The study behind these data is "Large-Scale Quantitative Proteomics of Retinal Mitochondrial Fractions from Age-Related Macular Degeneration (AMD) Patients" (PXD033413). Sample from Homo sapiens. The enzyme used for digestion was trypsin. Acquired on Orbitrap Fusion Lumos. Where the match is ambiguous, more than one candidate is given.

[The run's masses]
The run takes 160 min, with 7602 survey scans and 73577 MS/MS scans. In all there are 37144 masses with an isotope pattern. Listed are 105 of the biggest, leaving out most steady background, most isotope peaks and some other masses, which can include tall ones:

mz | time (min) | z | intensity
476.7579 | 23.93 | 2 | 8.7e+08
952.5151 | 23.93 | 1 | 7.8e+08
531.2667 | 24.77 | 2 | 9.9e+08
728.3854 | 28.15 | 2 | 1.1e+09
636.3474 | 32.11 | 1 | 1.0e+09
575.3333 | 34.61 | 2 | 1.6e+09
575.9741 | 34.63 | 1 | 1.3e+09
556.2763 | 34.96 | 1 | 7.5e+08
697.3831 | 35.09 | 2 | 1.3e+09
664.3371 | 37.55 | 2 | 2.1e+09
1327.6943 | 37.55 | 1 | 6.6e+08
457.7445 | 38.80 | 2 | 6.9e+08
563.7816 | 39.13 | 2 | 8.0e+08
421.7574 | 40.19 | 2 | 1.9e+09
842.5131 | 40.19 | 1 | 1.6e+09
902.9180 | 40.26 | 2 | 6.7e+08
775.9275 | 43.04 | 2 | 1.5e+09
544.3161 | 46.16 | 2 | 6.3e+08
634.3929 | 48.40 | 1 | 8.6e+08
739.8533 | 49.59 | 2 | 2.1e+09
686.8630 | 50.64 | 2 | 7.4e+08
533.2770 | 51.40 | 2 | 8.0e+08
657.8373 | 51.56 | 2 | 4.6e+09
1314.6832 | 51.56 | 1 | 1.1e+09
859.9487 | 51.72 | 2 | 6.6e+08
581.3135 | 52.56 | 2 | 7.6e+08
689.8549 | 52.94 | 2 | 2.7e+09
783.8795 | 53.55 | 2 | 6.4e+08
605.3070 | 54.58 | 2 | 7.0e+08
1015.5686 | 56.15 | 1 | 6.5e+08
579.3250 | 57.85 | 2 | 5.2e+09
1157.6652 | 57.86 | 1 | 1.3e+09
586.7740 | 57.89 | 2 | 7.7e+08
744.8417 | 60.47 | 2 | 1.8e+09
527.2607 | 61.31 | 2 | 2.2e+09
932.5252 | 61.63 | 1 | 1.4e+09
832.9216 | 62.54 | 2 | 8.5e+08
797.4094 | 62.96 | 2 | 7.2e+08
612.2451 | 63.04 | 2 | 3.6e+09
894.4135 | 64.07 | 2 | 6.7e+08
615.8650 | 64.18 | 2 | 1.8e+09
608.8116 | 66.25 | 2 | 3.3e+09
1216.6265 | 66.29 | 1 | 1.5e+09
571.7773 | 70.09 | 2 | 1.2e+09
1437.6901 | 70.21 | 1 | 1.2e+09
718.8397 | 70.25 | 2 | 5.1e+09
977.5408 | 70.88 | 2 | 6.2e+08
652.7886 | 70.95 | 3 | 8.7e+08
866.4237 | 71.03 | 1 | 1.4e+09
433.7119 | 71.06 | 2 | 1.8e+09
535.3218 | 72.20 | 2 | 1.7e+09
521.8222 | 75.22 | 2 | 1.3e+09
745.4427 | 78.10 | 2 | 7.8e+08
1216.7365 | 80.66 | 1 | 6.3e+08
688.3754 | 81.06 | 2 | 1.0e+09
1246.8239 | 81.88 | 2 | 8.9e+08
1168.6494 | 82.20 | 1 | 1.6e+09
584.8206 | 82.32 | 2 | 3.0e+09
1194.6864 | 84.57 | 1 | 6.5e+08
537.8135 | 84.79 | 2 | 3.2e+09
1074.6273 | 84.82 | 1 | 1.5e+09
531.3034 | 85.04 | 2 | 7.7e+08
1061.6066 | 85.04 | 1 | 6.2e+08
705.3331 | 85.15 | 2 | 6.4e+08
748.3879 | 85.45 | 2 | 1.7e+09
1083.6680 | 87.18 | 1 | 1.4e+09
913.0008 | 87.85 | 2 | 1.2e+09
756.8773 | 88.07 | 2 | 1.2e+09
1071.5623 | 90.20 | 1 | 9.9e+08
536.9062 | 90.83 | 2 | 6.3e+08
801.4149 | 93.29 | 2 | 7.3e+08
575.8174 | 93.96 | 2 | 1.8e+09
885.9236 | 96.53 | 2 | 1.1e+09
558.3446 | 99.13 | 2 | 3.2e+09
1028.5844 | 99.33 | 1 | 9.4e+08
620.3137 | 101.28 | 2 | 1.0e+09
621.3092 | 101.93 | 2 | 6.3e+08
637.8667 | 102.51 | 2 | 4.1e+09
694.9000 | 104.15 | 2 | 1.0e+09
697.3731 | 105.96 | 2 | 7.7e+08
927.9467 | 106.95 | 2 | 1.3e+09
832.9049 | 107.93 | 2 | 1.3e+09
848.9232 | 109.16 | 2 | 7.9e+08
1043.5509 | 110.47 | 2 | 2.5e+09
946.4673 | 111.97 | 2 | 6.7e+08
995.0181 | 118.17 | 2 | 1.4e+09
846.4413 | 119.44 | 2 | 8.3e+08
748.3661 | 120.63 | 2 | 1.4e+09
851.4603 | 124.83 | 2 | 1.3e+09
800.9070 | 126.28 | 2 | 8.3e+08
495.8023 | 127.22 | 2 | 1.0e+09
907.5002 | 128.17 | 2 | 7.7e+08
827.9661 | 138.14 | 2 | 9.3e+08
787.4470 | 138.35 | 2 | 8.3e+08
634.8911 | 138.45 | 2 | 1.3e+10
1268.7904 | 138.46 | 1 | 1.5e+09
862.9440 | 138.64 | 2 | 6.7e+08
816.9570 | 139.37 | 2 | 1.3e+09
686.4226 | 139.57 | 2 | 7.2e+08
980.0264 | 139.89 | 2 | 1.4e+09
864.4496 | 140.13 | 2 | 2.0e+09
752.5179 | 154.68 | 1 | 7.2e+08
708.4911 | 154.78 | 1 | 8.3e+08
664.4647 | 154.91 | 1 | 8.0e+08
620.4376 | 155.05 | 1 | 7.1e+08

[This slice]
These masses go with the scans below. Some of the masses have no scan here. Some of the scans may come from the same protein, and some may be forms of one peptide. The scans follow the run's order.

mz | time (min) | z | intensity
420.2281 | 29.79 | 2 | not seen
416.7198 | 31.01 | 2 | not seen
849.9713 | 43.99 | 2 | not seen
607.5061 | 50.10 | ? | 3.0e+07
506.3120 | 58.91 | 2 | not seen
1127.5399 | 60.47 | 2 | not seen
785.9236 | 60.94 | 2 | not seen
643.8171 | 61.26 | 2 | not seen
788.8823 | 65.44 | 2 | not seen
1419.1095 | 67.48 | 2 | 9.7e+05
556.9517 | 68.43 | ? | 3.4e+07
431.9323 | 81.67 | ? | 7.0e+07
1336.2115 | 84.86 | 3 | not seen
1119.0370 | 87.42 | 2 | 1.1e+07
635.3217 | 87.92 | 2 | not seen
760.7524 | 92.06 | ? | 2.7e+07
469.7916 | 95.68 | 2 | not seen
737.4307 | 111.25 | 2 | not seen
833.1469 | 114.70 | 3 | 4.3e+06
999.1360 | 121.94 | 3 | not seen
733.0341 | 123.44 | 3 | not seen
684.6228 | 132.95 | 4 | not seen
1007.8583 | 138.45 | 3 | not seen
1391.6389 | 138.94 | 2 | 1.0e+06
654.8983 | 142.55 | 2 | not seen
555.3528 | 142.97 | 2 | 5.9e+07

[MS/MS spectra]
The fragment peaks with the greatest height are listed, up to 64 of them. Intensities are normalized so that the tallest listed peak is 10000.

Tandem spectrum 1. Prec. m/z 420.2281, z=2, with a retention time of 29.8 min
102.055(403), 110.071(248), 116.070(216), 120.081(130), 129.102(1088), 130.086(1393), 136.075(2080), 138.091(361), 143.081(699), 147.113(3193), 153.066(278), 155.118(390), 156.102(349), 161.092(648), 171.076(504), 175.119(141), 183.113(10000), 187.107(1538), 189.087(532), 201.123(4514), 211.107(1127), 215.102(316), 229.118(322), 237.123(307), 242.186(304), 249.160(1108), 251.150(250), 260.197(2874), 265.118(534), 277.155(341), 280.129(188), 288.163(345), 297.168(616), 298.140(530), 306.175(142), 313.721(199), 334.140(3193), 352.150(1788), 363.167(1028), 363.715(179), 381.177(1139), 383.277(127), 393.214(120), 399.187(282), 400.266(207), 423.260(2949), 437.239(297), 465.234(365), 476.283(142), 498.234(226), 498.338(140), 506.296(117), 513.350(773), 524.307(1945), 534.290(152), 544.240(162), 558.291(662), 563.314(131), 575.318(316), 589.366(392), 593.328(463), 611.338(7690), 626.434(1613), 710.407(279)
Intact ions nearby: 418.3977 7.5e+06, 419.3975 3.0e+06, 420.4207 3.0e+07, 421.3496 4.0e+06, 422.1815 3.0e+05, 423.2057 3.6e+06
Proposed peptide: EVSTYIK (prob. 99%)
Fragment assignments:
ion	m/z
a1	102.055
y1-H2O	129.102
y1-NH3	130.086
immonium Y	136.075
y1	147.113
internal-ST-CO	161.092
internal-ST-H2O	171.076
internal-VS	187.107
internal-ST	189.087
a2	201.123
b2-H2O	211.107
b2	229.118
internal-TY-CO	237.123
y2-H2O	242.186
internal-YI-CO	249.160
y2	260.197
internal-TY	265.118
internal-YI	277.155
y5-H2O^2	297.168
b3-H2O	298.140
y5^2	306.175
internal-STY-H2O	334.140
internal-STY	352.150
b4-H2O	399.187
y3	423.260
internal-STYI	465.234
y4-H2O	506.296
y4	524.307
y5-H2O	593.328
y5	611.338
y6	710.407

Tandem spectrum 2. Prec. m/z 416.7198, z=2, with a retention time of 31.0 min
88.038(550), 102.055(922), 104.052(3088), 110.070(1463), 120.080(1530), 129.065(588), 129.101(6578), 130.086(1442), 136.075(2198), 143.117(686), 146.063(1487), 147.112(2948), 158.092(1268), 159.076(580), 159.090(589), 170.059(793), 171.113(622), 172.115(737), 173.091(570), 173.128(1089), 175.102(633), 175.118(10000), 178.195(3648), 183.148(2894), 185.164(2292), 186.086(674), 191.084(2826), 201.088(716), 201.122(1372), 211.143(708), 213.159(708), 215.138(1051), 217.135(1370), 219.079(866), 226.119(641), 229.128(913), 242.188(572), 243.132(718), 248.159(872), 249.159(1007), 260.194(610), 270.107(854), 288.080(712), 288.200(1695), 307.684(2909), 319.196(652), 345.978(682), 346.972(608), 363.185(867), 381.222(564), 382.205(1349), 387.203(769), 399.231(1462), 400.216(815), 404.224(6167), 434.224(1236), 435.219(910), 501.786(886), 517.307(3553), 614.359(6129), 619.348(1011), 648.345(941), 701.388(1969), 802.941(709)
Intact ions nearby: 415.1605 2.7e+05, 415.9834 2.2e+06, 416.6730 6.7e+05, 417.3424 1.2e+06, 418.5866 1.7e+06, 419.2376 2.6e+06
Proposed peptide: MSPLSAAR (prob. 95%)
Fragment assignments:
ion	m/z
immonium M	104.052
y1-NH3	158.092
y1	175.118
a2	191.084
b2	219.079
y2-NH3	229.128
y6^2	307.684
y4	404.224
y5	517.307
y6	614.359
y7	701.388

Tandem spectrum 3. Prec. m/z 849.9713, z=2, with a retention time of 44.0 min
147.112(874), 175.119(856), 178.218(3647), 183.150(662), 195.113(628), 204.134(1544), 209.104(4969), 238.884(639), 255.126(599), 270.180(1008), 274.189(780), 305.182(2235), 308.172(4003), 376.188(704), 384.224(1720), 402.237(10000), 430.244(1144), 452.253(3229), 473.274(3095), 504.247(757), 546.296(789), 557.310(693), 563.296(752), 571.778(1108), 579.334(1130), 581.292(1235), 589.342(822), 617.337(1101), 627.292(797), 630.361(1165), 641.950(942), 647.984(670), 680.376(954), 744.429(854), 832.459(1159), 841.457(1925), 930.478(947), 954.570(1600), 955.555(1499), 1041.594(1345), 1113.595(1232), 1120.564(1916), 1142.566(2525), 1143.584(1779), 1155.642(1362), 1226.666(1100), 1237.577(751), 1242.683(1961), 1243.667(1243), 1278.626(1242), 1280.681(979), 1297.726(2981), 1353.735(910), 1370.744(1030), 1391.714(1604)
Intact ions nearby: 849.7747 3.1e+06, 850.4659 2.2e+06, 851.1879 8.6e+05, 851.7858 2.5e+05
Proposed peptide: KTVQSNSPISALAPTGK (prob. 99%)
Fragment assignments:
ion	m/z
y1	147.112
y2	204.134
y3	305.182
y4-H2O	384.224
y4	402.237
y5	473.274
y8	744.429
p-NH3^2	841.457
y10	954.570
y11	1041.594
b11	1113.595
y12	1155.642
b12	1226.666
y13	1242.683
b13-NH3	1280.681
b13	1297.726
y14	1370.744

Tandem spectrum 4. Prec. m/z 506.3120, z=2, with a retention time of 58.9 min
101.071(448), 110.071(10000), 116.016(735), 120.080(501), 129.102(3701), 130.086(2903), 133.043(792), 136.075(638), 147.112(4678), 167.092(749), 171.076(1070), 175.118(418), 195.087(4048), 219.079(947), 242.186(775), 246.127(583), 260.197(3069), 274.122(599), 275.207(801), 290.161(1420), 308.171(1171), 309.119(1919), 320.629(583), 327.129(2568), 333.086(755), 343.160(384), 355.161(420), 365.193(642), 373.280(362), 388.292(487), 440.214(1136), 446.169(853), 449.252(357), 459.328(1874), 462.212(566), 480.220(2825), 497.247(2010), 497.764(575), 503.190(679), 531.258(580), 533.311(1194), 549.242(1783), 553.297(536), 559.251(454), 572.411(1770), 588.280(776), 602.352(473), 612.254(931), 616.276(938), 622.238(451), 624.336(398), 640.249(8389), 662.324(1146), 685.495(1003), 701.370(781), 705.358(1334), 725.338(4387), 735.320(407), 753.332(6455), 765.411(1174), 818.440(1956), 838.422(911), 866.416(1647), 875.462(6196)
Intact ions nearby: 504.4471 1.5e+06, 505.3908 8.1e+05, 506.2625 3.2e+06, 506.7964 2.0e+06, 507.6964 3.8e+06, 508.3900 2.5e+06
Proposed peptide: [Gln->pyro-Glu]-QSQLLALKK (prob. 99%)
Fragment assignments:
ion	m/z
immonium Q	101.071
y1-H2O	129.102
y1-NH3	130.086
y1	147.112
a2	171.076
y2	275.207
b3-H2O	309.119
b3	327.129
y3	388.292
b4	440.214
y4	459.328
b5	553.297
y5	572.411
b6	624.336
y6	685.495

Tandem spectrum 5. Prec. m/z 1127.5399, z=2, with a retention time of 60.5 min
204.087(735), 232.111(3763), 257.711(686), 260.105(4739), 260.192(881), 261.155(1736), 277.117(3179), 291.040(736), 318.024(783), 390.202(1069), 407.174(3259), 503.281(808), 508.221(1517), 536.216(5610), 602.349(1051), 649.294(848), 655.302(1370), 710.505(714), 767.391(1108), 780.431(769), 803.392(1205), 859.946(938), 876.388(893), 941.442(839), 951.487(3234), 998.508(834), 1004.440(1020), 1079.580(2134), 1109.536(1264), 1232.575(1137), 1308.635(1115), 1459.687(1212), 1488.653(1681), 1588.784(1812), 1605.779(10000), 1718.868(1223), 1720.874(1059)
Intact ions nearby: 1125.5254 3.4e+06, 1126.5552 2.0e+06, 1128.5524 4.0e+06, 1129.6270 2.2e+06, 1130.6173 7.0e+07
Proposed peptide: C[Carbamidomethyl]VFELPAENDKPHDVEINK (prob. 99%)
Fragment assignments:
ion	m/z
a2	232.111
b2	260.105
y2	261.155
internal-FE	277.117
internal-FEL	390.202
b3	407.174
y4	503.281
a4	508.221
b4	536.216
y5	602.349
b5	649.294
internal-PAENDK	655.302
y14^2	803.392
y8	951.487
y9	1079.580
y14	1605.779
y15	1718.868

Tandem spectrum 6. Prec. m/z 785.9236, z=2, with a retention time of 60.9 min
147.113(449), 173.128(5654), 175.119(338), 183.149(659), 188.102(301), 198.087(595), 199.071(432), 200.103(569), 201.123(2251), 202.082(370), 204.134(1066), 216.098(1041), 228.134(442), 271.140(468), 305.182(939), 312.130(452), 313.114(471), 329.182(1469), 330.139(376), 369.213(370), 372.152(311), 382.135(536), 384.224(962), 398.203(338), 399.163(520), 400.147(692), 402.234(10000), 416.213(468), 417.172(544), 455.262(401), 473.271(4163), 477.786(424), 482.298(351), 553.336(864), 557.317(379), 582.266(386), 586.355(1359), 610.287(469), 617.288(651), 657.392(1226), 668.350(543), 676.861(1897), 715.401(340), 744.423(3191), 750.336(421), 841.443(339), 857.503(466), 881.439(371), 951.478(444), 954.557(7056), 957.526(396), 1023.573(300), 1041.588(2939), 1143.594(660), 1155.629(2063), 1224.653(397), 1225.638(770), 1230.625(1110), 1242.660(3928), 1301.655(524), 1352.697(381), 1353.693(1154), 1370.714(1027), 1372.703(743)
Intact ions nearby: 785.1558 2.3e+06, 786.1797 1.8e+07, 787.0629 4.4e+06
Against scan 3, the neutral mass is about 128.10 Da lighter. Recurring here: that scan's y4, y5, y8, y10, y11, y12, y13 and y14.
Proposed peptide: TVQSNSPISALAPTGK (prob. 99%)
Fragment assignments:
ion	m/z
y1	147.113
a2	173.128
internal-QS-CO	188.102
internal-QS-H2O	198.087
b2	201.123
internal-SN	202.082
y2	204.134
internal-QS	216.098
internal-VQ	228.134
y3	305.182
internal-QSN-H2O	312.130
b3	329.182
internal-QSN	330.139
internal-PISA	369.213
y4-H2O	384.224
b4-H2O	398.203
y4	402.234
b4	416.213
internal-QSNS	417.172
y5-H2O	455.262
y5	473.271
y10^2	477.786
internal-PISAL	482.298
internal-PISALA	553.336
y6	586.355
b6	617.288
y7	657.392
y14-H2O^2	676.861
y8	744.423
y9	857.503
y10	954.557
y11-H2O	1023.573
y11	1041.588
y12	1155.629
y13-H2O	1224.653
y13-NH3	1225.638
y13	1242.660
y14-NH3	1353.693
y14	1370.714

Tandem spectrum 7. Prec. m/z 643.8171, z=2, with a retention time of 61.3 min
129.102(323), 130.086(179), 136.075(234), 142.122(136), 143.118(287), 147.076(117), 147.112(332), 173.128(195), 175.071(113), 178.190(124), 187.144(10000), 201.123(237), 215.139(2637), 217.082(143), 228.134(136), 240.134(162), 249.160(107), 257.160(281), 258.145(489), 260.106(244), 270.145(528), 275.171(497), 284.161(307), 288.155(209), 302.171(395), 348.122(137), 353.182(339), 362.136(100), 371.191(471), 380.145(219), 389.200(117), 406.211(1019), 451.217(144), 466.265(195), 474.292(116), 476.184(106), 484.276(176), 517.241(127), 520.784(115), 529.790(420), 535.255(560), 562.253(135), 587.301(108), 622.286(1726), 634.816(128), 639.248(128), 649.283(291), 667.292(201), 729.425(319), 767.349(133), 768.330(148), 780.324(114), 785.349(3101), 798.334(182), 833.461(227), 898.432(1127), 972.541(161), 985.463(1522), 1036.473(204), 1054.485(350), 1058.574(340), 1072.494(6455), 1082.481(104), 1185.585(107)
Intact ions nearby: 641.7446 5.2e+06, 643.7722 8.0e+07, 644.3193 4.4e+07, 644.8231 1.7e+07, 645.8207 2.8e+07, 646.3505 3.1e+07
Proposed peptide: TLSSLYSEMQK (prob. 99%)
Fragment assignments:
ion	m/z
y1-H2O	129.102
y1-NH3	130.086
immonium Y	136.075
internal-SS-CO	147.076
y1	147.112
internal-LS-CO	173.128
internal-SS	175.071
a2	187.144
internal-LS	201.123
b2	215.139
internal-SE	217.082
y2-H2O	257.160
y2-NH3	258.145
internal-MQ	260.106
internal-LSS-H2O	270.145
y2	275.171
b3-H2O	284.161
internal-LSS	288.155
b3	302.171
internal-SEM	348.122
internal-YSE-H2O	362.136
b4-H2O	371.191
internal-YSE	380.145
b4	389.200
y3	406.211
internal-SSLY	451.217
b5-H2O	484.276
y4-H2O	517.241
y4	535.255
y5	622.286
p-H2O^2	634.816
y6	785.349
y7	898.432
y8	985.463
y9-H2O	1054.485
y9	1072.494
y10	1185.585

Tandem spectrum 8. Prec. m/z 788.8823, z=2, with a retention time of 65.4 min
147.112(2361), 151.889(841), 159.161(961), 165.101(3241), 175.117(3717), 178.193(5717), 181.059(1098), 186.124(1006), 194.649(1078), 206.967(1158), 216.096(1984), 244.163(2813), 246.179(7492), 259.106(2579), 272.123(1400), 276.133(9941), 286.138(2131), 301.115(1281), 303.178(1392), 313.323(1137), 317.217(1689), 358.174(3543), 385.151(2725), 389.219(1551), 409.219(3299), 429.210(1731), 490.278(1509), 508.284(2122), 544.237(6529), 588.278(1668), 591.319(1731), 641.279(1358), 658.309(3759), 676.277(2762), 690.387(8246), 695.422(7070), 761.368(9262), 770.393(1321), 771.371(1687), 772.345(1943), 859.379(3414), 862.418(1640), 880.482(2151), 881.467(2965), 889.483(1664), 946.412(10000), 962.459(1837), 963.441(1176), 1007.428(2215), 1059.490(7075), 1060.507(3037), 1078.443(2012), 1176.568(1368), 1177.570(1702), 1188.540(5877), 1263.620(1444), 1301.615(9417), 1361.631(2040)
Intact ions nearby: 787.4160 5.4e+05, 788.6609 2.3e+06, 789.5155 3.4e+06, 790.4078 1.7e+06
Proposed peptide: FQLEISSNPEEQR (prob. 99%)
Fragment assignments:
ion	m/z
y1	175.117
b2-NH3	259.106
b2	276.133
y2	303.178
b3	389.219
y4-NH3	544.237
y5-NH3	641.279
y5	658.309
y6	772.345
y7	859.379
y8	946.412
y9	1059.490
y10	1188.540
y11	1301.615

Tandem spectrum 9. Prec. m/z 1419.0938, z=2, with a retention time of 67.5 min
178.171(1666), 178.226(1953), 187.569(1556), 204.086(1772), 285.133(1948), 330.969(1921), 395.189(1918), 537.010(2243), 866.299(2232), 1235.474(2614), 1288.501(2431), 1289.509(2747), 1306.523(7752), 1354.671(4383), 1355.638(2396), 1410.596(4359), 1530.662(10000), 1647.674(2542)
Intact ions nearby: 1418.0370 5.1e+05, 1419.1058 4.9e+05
Proposed peptide: HFQSC[Carbamidomethyl]SQC[Carbamidomethyl]LSAPPFVQC[Carbamidomethyl]GWC[Carbamidomethyl]HDK as its M+1 isotope (prob. 60%)
Fragment assignments:
ion	m/z
b2	285.133
b3-H2O	395.189
b10	1235.474
b11-H2O	1288.501
b11-NH3	1289.509
b11	1306.523
y12	1530.662
b14	1647.674

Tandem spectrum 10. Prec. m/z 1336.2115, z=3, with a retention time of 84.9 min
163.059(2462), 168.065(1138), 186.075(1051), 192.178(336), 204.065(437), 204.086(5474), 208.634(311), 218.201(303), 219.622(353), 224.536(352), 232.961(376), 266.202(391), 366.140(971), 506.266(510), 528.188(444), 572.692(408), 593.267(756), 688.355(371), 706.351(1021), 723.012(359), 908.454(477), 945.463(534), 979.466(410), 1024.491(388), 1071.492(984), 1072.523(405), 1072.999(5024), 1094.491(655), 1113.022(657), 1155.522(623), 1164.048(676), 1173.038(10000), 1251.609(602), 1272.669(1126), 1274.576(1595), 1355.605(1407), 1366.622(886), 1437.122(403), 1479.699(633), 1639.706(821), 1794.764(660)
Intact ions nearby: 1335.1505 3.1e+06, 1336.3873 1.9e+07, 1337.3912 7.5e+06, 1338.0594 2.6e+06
Proposed peptide: AEPGTHLC[Carbamidomethyl]IDVEDAMN[Glycan:HexNAc2Hex9]ITR (prob. 90%)
Fragment assignments:
ion	m/z
ox HexNAc-2H2O	168.065
ox HexNAc-H2O	186.075
ox HexNAc	204.086
ox HexHexNAc	366.140
ox Hex2HexNAc	528.188
b6	593.267
b7	706.351
b9	979.466
Y0^2	1071.492
b10	1094.491
Y1^2	1173.038
Y2^2	1274.576
Y3^2	1355.605
b15	1639.706

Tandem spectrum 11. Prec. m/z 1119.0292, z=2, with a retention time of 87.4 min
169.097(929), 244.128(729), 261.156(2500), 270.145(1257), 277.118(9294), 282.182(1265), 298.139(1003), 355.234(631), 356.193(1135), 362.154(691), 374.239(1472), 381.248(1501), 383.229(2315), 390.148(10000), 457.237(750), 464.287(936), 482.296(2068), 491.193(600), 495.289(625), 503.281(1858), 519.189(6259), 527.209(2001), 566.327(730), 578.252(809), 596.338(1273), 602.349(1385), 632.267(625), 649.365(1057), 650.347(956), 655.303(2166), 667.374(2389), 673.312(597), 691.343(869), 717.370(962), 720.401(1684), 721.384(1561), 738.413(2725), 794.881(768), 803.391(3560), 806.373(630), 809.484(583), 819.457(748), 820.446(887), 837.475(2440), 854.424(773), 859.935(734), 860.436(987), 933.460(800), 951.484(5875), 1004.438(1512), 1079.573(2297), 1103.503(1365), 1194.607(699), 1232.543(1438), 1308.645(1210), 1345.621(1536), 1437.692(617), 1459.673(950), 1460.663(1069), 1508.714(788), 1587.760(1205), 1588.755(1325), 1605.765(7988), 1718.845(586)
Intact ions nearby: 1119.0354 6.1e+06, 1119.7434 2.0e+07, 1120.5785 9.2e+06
Against scan 5, this peptide measures about 17.02 Da lighter. Recurring here: scan 5's y2, y4, y5, y8, y9, y14, y14^2 and y15. Moved by the same mass: scan 5's b3 to 390.148, b4 to 519.189, b5 to 632.267.
Proposed peptide: C[Pyro-carbamidomethyl]VFELPAENDKPHDVEINK (prob. 70%)
Fragment assignments:
ion	m/z
internal-PA	169.097
y2-NH3	244.128
y2	261.156
internal-FE	277.118
internal-LPA	282.182
internal-PAE	298.139
a3	362.154
y3	374.239
b3	390.148
a4	491.193
y4	503.281
b4	519.189
internal-PAEND	527.209
internal-PHDVE	578.252
y5	602.349
b5	632.267
internal-PAENDK	655.303
y6	717.370
y14-NH3^2	794.881
y14^2	803.391
y7	854.424
y15^2	859.935
y15^2+i	860.436
y8-H2O	933.460
y8	951.484
y9	1079.573
y10	1194.607
y11	1308.645
y12	1437.692
y13	1508.714
y14-H2O	1587.760
y14-NH3	1588.755
y14	1605.765
y15	1718.845

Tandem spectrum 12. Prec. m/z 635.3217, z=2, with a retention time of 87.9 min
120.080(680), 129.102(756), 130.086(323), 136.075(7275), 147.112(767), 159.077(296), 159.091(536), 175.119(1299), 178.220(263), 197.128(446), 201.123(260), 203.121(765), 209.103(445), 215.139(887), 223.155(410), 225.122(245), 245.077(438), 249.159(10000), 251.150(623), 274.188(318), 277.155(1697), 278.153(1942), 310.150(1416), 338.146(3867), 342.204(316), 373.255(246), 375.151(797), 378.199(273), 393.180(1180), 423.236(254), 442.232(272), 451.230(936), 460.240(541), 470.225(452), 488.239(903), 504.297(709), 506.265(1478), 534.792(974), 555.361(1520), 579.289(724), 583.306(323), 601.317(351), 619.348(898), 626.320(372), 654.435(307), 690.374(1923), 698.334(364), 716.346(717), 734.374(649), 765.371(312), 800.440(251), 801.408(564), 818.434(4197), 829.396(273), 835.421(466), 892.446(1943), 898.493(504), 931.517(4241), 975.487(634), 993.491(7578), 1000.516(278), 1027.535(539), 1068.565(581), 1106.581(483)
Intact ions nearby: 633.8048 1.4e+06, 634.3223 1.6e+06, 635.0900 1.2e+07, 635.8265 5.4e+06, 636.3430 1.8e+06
Proposed peptide: YITGTDILDMK (prob. 99%)
Fragment assignments:
ion	m/z
y1-H2O	129.102
y1-NH3	130.086
immonium Y	136.075
y1	147.112
internal-TG	159.077
internal-IT-H2O	197.128
internal-IT	215.139
a2	249.159
b2	277.155
y2	278.153
internal-DIL	342.204
internal-TGTD	375.151
b3	378.199
y3	393.180
y9-H2O^2	488.239
y4	506.265
y5	619.348
p-H2O^2	626.320
y6	734.374
y7	835.421
y8	892.446
y9-H2O	975.487
y9	993.491
y10	1106.581

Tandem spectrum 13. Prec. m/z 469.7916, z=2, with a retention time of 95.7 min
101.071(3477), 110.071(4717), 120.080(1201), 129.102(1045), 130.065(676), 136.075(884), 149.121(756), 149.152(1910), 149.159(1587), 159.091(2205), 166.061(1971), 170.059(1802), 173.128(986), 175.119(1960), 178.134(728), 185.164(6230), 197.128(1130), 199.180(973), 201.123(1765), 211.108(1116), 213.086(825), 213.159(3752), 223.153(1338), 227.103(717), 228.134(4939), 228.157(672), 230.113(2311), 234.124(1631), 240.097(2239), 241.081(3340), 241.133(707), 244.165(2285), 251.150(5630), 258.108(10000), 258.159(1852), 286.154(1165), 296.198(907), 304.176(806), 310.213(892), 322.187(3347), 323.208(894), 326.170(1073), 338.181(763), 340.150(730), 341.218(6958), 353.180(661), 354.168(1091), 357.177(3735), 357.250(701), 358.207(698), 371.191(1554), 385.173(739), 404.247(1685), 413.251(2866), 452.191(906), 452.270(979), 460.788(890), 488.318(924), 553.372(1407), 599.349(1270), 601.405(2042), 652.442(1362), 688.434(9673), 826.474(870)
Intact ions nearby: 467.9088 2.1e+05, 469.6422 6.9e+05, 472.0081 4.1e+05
Proposed peptide: LHSLLSLR (prob. 99%)
Fragment assignments:
ion	m/z
immonium H	110.071
y1	175.119
a2	223.153
b2	251.150
b3	338.181
y3-NH3	358.207
y7-H2O^2	404.247
y7^2	413.251
p-H2O^2	460.788
y4	488.318
y5	601.405
y6	688.434

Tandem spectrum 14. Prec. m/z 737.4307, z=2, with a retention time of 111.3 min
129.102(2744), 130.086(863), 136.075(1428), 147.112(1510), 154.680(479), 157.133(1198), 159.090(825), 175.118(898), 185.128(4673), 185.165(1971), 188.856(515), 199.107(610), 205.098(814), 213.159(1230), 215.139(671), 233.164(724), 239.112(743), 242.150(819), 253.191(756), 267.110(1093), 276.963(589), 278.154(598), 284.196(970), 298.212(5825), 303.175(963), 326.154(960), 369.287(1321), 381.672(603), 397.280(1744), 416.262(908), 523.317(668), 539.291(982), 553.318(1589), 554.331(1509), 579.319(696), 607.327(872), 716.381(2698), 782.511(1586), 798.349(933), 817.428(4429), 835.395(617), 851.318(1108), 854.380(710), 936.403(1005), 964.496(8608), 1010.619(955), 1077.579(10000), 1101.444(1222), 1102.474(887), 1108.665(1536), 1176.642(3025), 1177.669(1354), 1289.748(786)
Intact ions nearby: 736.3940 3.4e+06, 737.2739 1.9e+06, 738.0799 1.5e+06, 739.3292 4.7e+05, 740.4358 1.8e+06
Proposed peptide: LALVLFTYHLQR (prob. 99%)
Fragment assignments:
ion	m/z
immonium Y	136.075
a2	157.133
y1	175.118
b2	185.128
internal-LV-CO	185.165
internal-LV	213.159
internal-LQ	242.150
internal-ALV	284.196
b3	298.212
y2	303.175
a4	369.287
b4	397.280
y3	416.262
y8^2	539.291
y4	553.318
y5	716.381
y6	817.428
y7	964.496
y8	1077.579
y9	1176.642

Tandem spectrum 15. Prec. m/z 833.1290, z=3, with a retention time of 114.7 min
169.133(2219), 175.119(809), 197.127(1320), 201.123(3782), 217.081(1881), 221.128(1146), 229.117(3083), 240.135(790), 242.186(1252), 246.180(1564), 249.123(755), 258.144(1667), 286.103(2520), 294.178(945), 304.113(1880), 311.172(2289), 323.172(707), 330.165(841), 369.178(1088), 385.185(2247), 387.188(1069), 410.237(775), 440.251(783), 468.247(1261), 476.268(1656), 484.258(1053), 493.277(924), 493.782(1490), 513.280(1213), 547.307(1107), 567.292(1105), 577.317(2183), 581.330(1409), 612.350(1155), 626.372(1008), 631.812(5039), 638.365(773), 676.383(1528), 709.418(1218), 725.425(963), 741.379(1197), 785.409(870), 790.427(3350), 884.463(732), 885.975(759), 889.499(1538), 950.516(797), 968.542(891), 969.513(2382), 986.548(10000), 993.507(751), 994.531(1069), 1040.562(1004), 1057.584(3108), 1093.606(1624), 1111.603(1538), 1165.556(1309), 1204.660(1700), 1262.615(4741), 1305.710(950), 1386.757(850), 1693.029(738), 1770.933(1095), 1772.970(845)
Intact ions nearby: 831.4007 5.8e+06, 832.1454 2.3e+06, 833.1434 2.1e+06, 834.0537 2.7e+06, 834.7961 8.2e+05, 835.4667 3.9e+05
Proposed peptide: none found

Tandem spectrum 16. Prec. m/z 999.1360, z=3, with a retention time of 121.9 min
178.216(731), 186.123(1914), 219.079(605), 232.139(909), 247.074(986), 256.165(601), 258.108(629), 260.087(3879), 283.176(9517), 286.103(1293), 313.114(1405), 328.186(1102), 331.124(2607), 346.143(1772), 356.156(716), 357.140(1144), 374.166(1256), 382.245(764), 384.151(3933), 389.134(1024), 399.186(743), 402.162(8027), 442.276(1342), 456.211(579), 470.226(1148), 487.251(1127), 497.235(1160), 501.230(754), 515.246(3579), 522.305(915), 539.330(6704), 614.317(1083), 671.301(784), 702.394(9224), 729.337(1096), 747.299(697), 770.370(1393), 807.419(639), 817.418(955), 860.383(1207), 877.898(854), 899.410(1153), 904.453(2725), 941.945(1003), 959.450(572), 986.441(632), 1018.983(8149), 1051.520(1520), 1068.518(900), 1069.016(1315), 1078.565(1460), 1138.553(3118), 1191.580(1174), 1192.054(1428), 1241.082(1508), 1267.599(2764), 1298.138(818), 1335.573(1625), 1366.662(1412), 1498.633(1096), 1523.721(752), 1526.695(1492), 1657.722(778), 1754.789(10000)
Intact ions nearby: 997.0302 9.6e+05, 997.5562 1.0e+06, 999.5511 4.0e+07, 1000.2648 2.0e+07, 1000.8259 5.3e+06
Proposed peptide: SGDAAIVDMVPGKPMC[Carbamidomethyl]VESFSDYPPLGR (prob. 99%)
Fragment assignments:
ion	m/z
internal-GK	186.123
internal-DM-CO	219.079
y2	232.139
internal-DM	247.074
internal-AAI	256.165
internal-DAA	258.108
b3	260.087
internal-PGK	283.176
b4-H2O	313.114
internal-IVD	328.186
b4	331.124
internal-VDM	346.143
a5	374.166
internal-VPGK	382.245
b5-H2O	384.151
internal-PMC[Carbamidomethyl]	389.134
b5	402.162
y4	442.276
a6	487.251
b6-H2O	497.235
b6	515.246
y5-NH3	522.305
y5	539.330
b7	614.317
internal-PGKPMC[Carbamidomethyl]	671.301
y6	702.394
b8	729.337
y7	817.418
b9	860.383
y15^2	877.898
y8	904.453
y16^2	941.945
b10	959.450
y18^2	1018.983
y9	1051.520
y19^2	1068.518
y19^2+i	1069.016
y10	1138.553
y22^2	1241.082
y11	1267.599
y12	1366.662
y13	1526.695
y14	1657.722
y15	1754.789

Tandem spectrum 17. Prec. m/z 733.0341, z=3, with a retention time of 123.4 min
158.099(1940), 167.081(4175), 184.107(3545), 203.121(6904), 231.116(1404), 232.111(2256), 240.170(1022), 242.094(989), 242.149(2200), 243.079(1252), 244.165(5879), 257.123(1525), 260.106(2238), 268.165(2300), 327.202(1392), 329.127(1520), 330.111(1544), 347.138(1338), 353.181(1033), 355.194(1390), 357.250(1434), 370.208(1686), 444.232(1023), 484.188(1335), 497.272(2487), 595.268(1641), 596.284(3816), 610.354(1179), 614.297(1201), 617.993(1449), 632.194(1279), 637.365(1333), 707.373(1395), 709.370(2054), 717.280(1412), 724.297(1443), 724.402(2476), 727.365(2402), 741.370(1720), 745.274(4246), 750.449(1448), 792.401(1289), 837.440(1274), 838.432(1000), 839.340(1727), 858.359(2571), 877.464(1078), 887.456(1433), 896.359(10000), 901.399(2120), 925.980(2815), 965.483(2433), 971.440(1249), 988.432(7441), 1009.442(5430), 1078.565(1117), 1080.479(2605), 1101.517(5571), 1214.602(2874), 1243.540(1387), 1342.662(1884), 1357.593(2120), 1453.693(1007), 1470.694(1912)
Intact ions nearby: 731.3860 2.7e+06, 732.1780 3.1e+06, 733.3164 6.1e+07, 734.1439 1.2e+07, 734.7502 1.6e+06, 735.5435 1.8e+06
Proposed peptide: QMSPGIIQQLLSC[Carbamidomethyl]SC[Carbamidomethyl]HLPK (prob. 99%)
Fragment assignments:
ion	m/z
a2	232.111
b2-H2O	242.094
internal-IQ	242.149
b2-NH3	243.079
y2	244.165
internal-QQ	257.123
b2	260.106
internal-PGI	268.165
b3-H2O	329.127
b3-NH3	330.111
b3	347.138
internal-SPGI	355.194
y3	357.250
internal-IQQ	370.208
b5-NH3	484.188
b6-H2O	596.284
b6	614.297
internal-PGIIQQ	637.365
b7-H2O	709.370
p-NH3^3	727.365
y6	741.370
y13^2	792.401
y15^2	877.464
y7	901.399
y16^2	925.980
b9-H2O	965.483
y8	988.432
b10-H2O	1078.565
y9	1101.517
y10	1214.602
y11	1342.662
y12-NH3	1453.693

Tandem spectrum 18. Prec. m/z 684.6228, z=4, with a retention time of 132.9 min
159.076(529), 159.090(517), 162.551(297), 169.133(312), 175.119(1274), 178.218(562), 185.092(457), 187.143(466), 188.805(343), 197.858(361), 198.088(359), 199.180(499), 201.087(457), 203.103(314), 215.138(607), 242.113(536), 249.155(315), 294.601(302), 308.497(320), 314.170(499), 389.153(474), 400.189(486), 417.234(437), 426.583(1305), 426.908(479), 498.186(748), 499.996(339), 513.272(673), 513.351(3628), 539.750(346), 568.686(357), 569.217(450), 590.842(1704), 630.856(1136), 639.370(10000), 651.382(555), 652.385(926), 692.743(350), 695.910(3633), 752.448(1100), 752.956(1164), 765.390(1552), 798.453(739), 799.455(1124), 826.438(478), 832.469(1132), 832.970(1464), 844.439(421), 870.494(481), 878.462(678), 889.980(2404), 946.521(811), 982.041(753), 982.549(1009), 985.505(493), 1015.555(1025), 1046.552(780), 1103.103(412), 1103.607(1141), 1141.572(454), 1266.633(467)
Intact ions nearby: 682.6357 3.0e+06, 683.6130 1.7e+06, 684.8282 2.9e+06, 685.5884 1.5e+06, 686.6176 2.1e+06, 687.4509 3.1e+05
Proposed peptide: ASGTTLLEALDC[Carbamidomethyl]ILPPTRPTDKPLR (prob. 98%)
Fragment assignments:
ion	m/z
b2	159.076
y1	175.119
internal-TT-H2O	185.092
internal-TL-CO	187.143
b3-H2O	198.088
internal-EA	201.087
internal-TT	203.103
internal-TL	215.138
internal-LEA	314.170
y11^3	426.583
y4	513.351
y10^2	590.842
y11-NH3^2	630.856
y11^2	639.370
y12^2	695.910
y13^2	752.448
y13^2+i	752.956
y14^2	832.469
y14^2+i	832.970
b9	844.439
y15^2	889.980
y16^2	946.521
y17^2	982.041
y17^2+i	982.549
y18^2	1046.552
y19^2	1103.103

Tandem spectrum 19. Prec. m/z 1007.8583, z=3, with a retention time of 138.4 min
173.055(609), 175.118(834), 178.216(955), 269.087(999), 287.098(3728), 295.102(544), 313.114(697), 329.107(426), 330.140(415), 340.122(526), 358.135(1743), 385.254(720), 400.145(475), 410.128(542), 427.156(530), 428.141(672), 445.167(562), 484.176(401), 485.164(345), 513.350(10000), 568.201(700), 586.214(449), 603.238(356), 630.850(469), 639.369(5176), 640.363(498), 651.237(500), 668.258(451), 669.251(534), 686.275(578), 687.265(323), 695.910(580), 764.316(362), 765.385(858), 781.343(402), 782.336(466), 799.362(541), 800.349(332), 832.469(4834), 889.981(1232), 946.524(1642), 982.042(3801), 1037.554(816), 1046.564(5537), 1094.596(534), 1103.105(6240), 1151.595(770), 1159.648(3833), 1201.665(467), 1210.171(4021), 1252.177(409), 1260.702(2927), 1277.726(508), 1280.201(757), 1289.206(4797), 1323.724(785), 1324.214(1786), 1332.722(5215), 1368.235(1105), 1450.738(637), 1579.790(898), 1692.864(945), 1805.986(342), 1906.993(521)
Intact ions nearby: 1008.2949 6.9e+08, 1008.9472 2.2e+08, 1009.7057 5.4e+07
Against scan 18, the neutral mass is about 286.09 Da heavier. Shared peaks include scan 18's y11^2, y12^2, y14^2, y15^2, y16^2, y17^2, y18^2 and y19^2. Moved by the same mass: that scan's b2 to 445.167 (b5 here).
Proposed peptide: DGNASGTTLLEALDC[Carbamidomethyl]ILPPTRPTDKPLR (prob. 99%)
Fragment assignments:
ion	m/z
b2	173.055
y1	175.118
b3-H2O	269.087
b3	287.098
a4	330.140
b4-H2O	340.122
b4	358.135
y3	385.254
b5-H2O	427.156
b5-NH3	428.141
b5	445.167
b6-H2O	484.176
b6-NH3	485.164
y4	513.350
b7-NH3	586.214
b7	603.238
y11-NH3^2	630.850
y11^2	639.369
b8-H2O	686.275
y12^2	695.910
b9-H2O	799.362
b9-NH3	800.349
y14^2	832.469
y15^2	889.981
y16^2	946.524
y17^2	982.042
y18-H2O^2	1037.554
y18^2	1046.564
y19-NH3^2	1094.596
y19^2	1103.105
y20^2	1159.648
y21-NH3^2	1201.665
y21^2	1210.171
y22-NH3^2	1252.177
y22^2	1260.702
y11	1277.726
y23-H2O^2	1280.201
y23^2	1289.206
y24-H2O^2	1323.724
y24-NH3^2	1324.214
y24^2	1332.722
y25^2	1368.235

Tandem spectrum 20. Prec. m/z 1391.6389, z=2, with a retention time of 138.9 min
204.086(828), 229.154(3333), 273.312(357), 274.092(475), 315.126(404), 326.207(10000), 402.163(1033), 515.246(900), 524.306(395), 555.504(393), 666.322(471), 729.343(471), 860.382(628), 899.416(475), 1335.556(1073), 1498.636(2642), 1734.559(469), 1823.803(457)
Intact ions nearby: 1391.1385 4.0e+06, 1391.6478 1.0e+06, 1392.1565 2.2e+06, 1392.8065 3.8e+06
Relative to scan 16, this peptide measures about 213.12 Da lighter. Shared peaks include scan 16's b5, b6, b8 and b9. Shifted by that mass: scan 16's y4 to 229.154 (y2 here), y5 to 326.207 (y3 here).
Proposed peptide: SGDAAIVDMVPGKPMC[Carbamidomethyl]VESFSDYPPL (prob. 90%)
Fragment assignments:
ion	m/z
y2	229.154
y3	326.207
b5	402.163
b6	515.246
b8	729.343
b9	860.382

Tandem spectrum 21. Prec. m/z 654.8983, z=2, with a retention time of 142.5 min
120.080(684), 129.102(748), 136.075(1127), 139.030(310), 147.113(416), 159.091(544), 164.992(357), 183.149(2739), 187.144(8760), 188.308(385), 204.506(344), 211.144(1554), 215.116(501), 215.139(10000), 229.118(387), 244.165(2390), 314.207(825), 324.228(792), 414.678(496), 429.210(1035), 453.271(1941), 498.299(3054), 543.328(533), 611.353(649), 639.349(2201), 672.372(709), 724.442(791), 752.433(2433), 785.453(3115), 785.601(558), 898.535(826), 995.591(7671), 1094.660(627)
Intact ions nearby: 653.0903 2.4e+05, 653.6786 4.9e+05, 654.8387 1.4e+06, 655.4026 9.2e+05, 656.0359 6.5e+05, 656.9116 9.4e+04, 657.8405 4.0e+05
Proposed peptide: TLVPILEWLPK (prob. 99%)
Fragment assignments:
ion	m/z
y1-H2O	129.102
y1	147.113
immonium W	159.091
internal-PI-CO	183.149
a2	187.144
internal-PI	211.144
b2	215.139
y2	244.165
b3	314.207
internal-PIL	324.228
internal-LEW	429.210
internal-PILE	453.271
y8^2	498.299
y4	543.328
internal-PILEW	639.349
y5	672.372
internal-PILEWL	752.433
y6	785.453
y7	898.535
y8	995.591
y9	1094.660

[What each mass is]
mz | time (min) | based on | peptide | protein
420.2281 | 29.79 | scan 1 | EVSTYIK | EEF1A1 (or a close relative)
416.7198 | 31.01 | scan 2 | MSPLSAAR | DHRSX
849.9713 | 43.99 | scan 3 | KTVQSNSPISALAPTGK | VAPB
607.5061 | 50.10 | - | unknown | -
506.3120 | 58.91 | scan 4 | [Gln->pyro-Glu]-QSQLLALKK | CDK5RAP3
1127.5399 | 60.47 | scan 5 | C[Carbamidomethyl]VFELPAENDKPHDVEINK | VAPB
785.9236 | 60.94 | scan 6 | TVQSNSPISALAPTGK | VAPB
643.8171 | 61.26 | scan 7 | TLSSLYSEMQK | OSTM1
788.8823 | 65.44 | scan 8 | FQLEISSNPEEQR | BLTP2
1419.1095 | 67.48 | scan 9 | HFQSC[Carbamidomethyl]SQC[Carbamidomethyl]LSAPPFVQC[Carbamidomethyl]GWC[Carbamidomethyl]HDK as its M+1 isotope (uncertain) | MET, if the peptide is right
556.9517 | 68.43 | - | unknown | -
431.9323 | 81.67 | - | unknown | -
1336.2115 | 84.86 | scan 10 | AEPGTHLC[Carbamidomethyl]IDVEDAMN[Glycan:HexNAc2Hex9]ITR | OSTM1
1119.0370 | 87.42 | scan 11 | C[Pyro-carbamidomethyl]VFELPAENDKPHDVEINK (uncertain) | VAPB, if the peptide is right
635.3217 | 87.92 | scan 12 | YITGTDILDMK | TMED5
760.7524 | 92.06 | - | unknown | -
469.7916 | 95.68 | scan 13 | LHSLLSLR | SLC39A12
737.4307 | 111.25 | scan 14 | LALVLFTYHLQR | DHRSX
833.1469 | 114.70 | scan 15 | unknown | -
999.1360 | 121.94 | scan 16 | SGDAAIVDMVPGKPMC[Carbamidomethyl]VESFSDYPPLGR | EEF1A1 (or a close relative)
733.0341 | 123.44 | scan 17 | QMSPGIIQQLLSC[Carbamidomethyl]SC[Carbamidomethyl]HLPK | SLC39A12
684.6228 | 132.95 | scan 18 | ASGTTLLEALDC[Carbamidomethyl]ILPPTRPTDKPLR | EEF1A1 (or a close relative)
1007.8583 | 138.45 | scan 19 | DGNASGTTLLEALDC[Carbamidomethyl]ILPPTRPTDKPLR | EEF1A1 (or a close relative)
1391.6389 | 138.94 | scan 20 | SGDAAIVDMVPGKPMC[Carbamidomethyl]VESFSDYPPL | EEF1A1 (or a close relative)
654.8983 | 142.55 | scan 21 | TLVPILEWLPK | SLC26A4
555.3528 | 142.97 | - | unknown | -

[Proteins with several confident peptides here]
- Scans 1, 16, 18, 19 and 20: 5 peptides of Elongation factor 1-alpha 1 (EEF1A1, P68104). These scans cover residues 173-179, 220-247 and 396-423 of its 462 residues. Each could also come from a close relative.
- Scans 2 and 14: 2 peptides of Polyprenol dehydrogenase (DHRSX, Q8N5I4). These scans cover residues 1-8 and 213-224 of its 330 residues.
- Scans 3, 5 and 6: 3 peptides of Vesicle-associated membrane protein-associated protein B/C (VAPB, O95292). These scans cover residues 121-139 and 200-216 of its 243 residues. Scan 11 may belong here too.
- Scans 7 and 10: 2 peptides of Osteopetrosis-associated transmembrane protein 1 (OSTM1, Q86WC4). These scans cover residues 230-240 and 248-266 of its 334 residues.
- Scans 13 and 17: 2 peptides of Zinc transporter ZIP12 (SLC39A12, Q504Y0). These scans cover residues 144-151 and 335-353 of its 691 residues.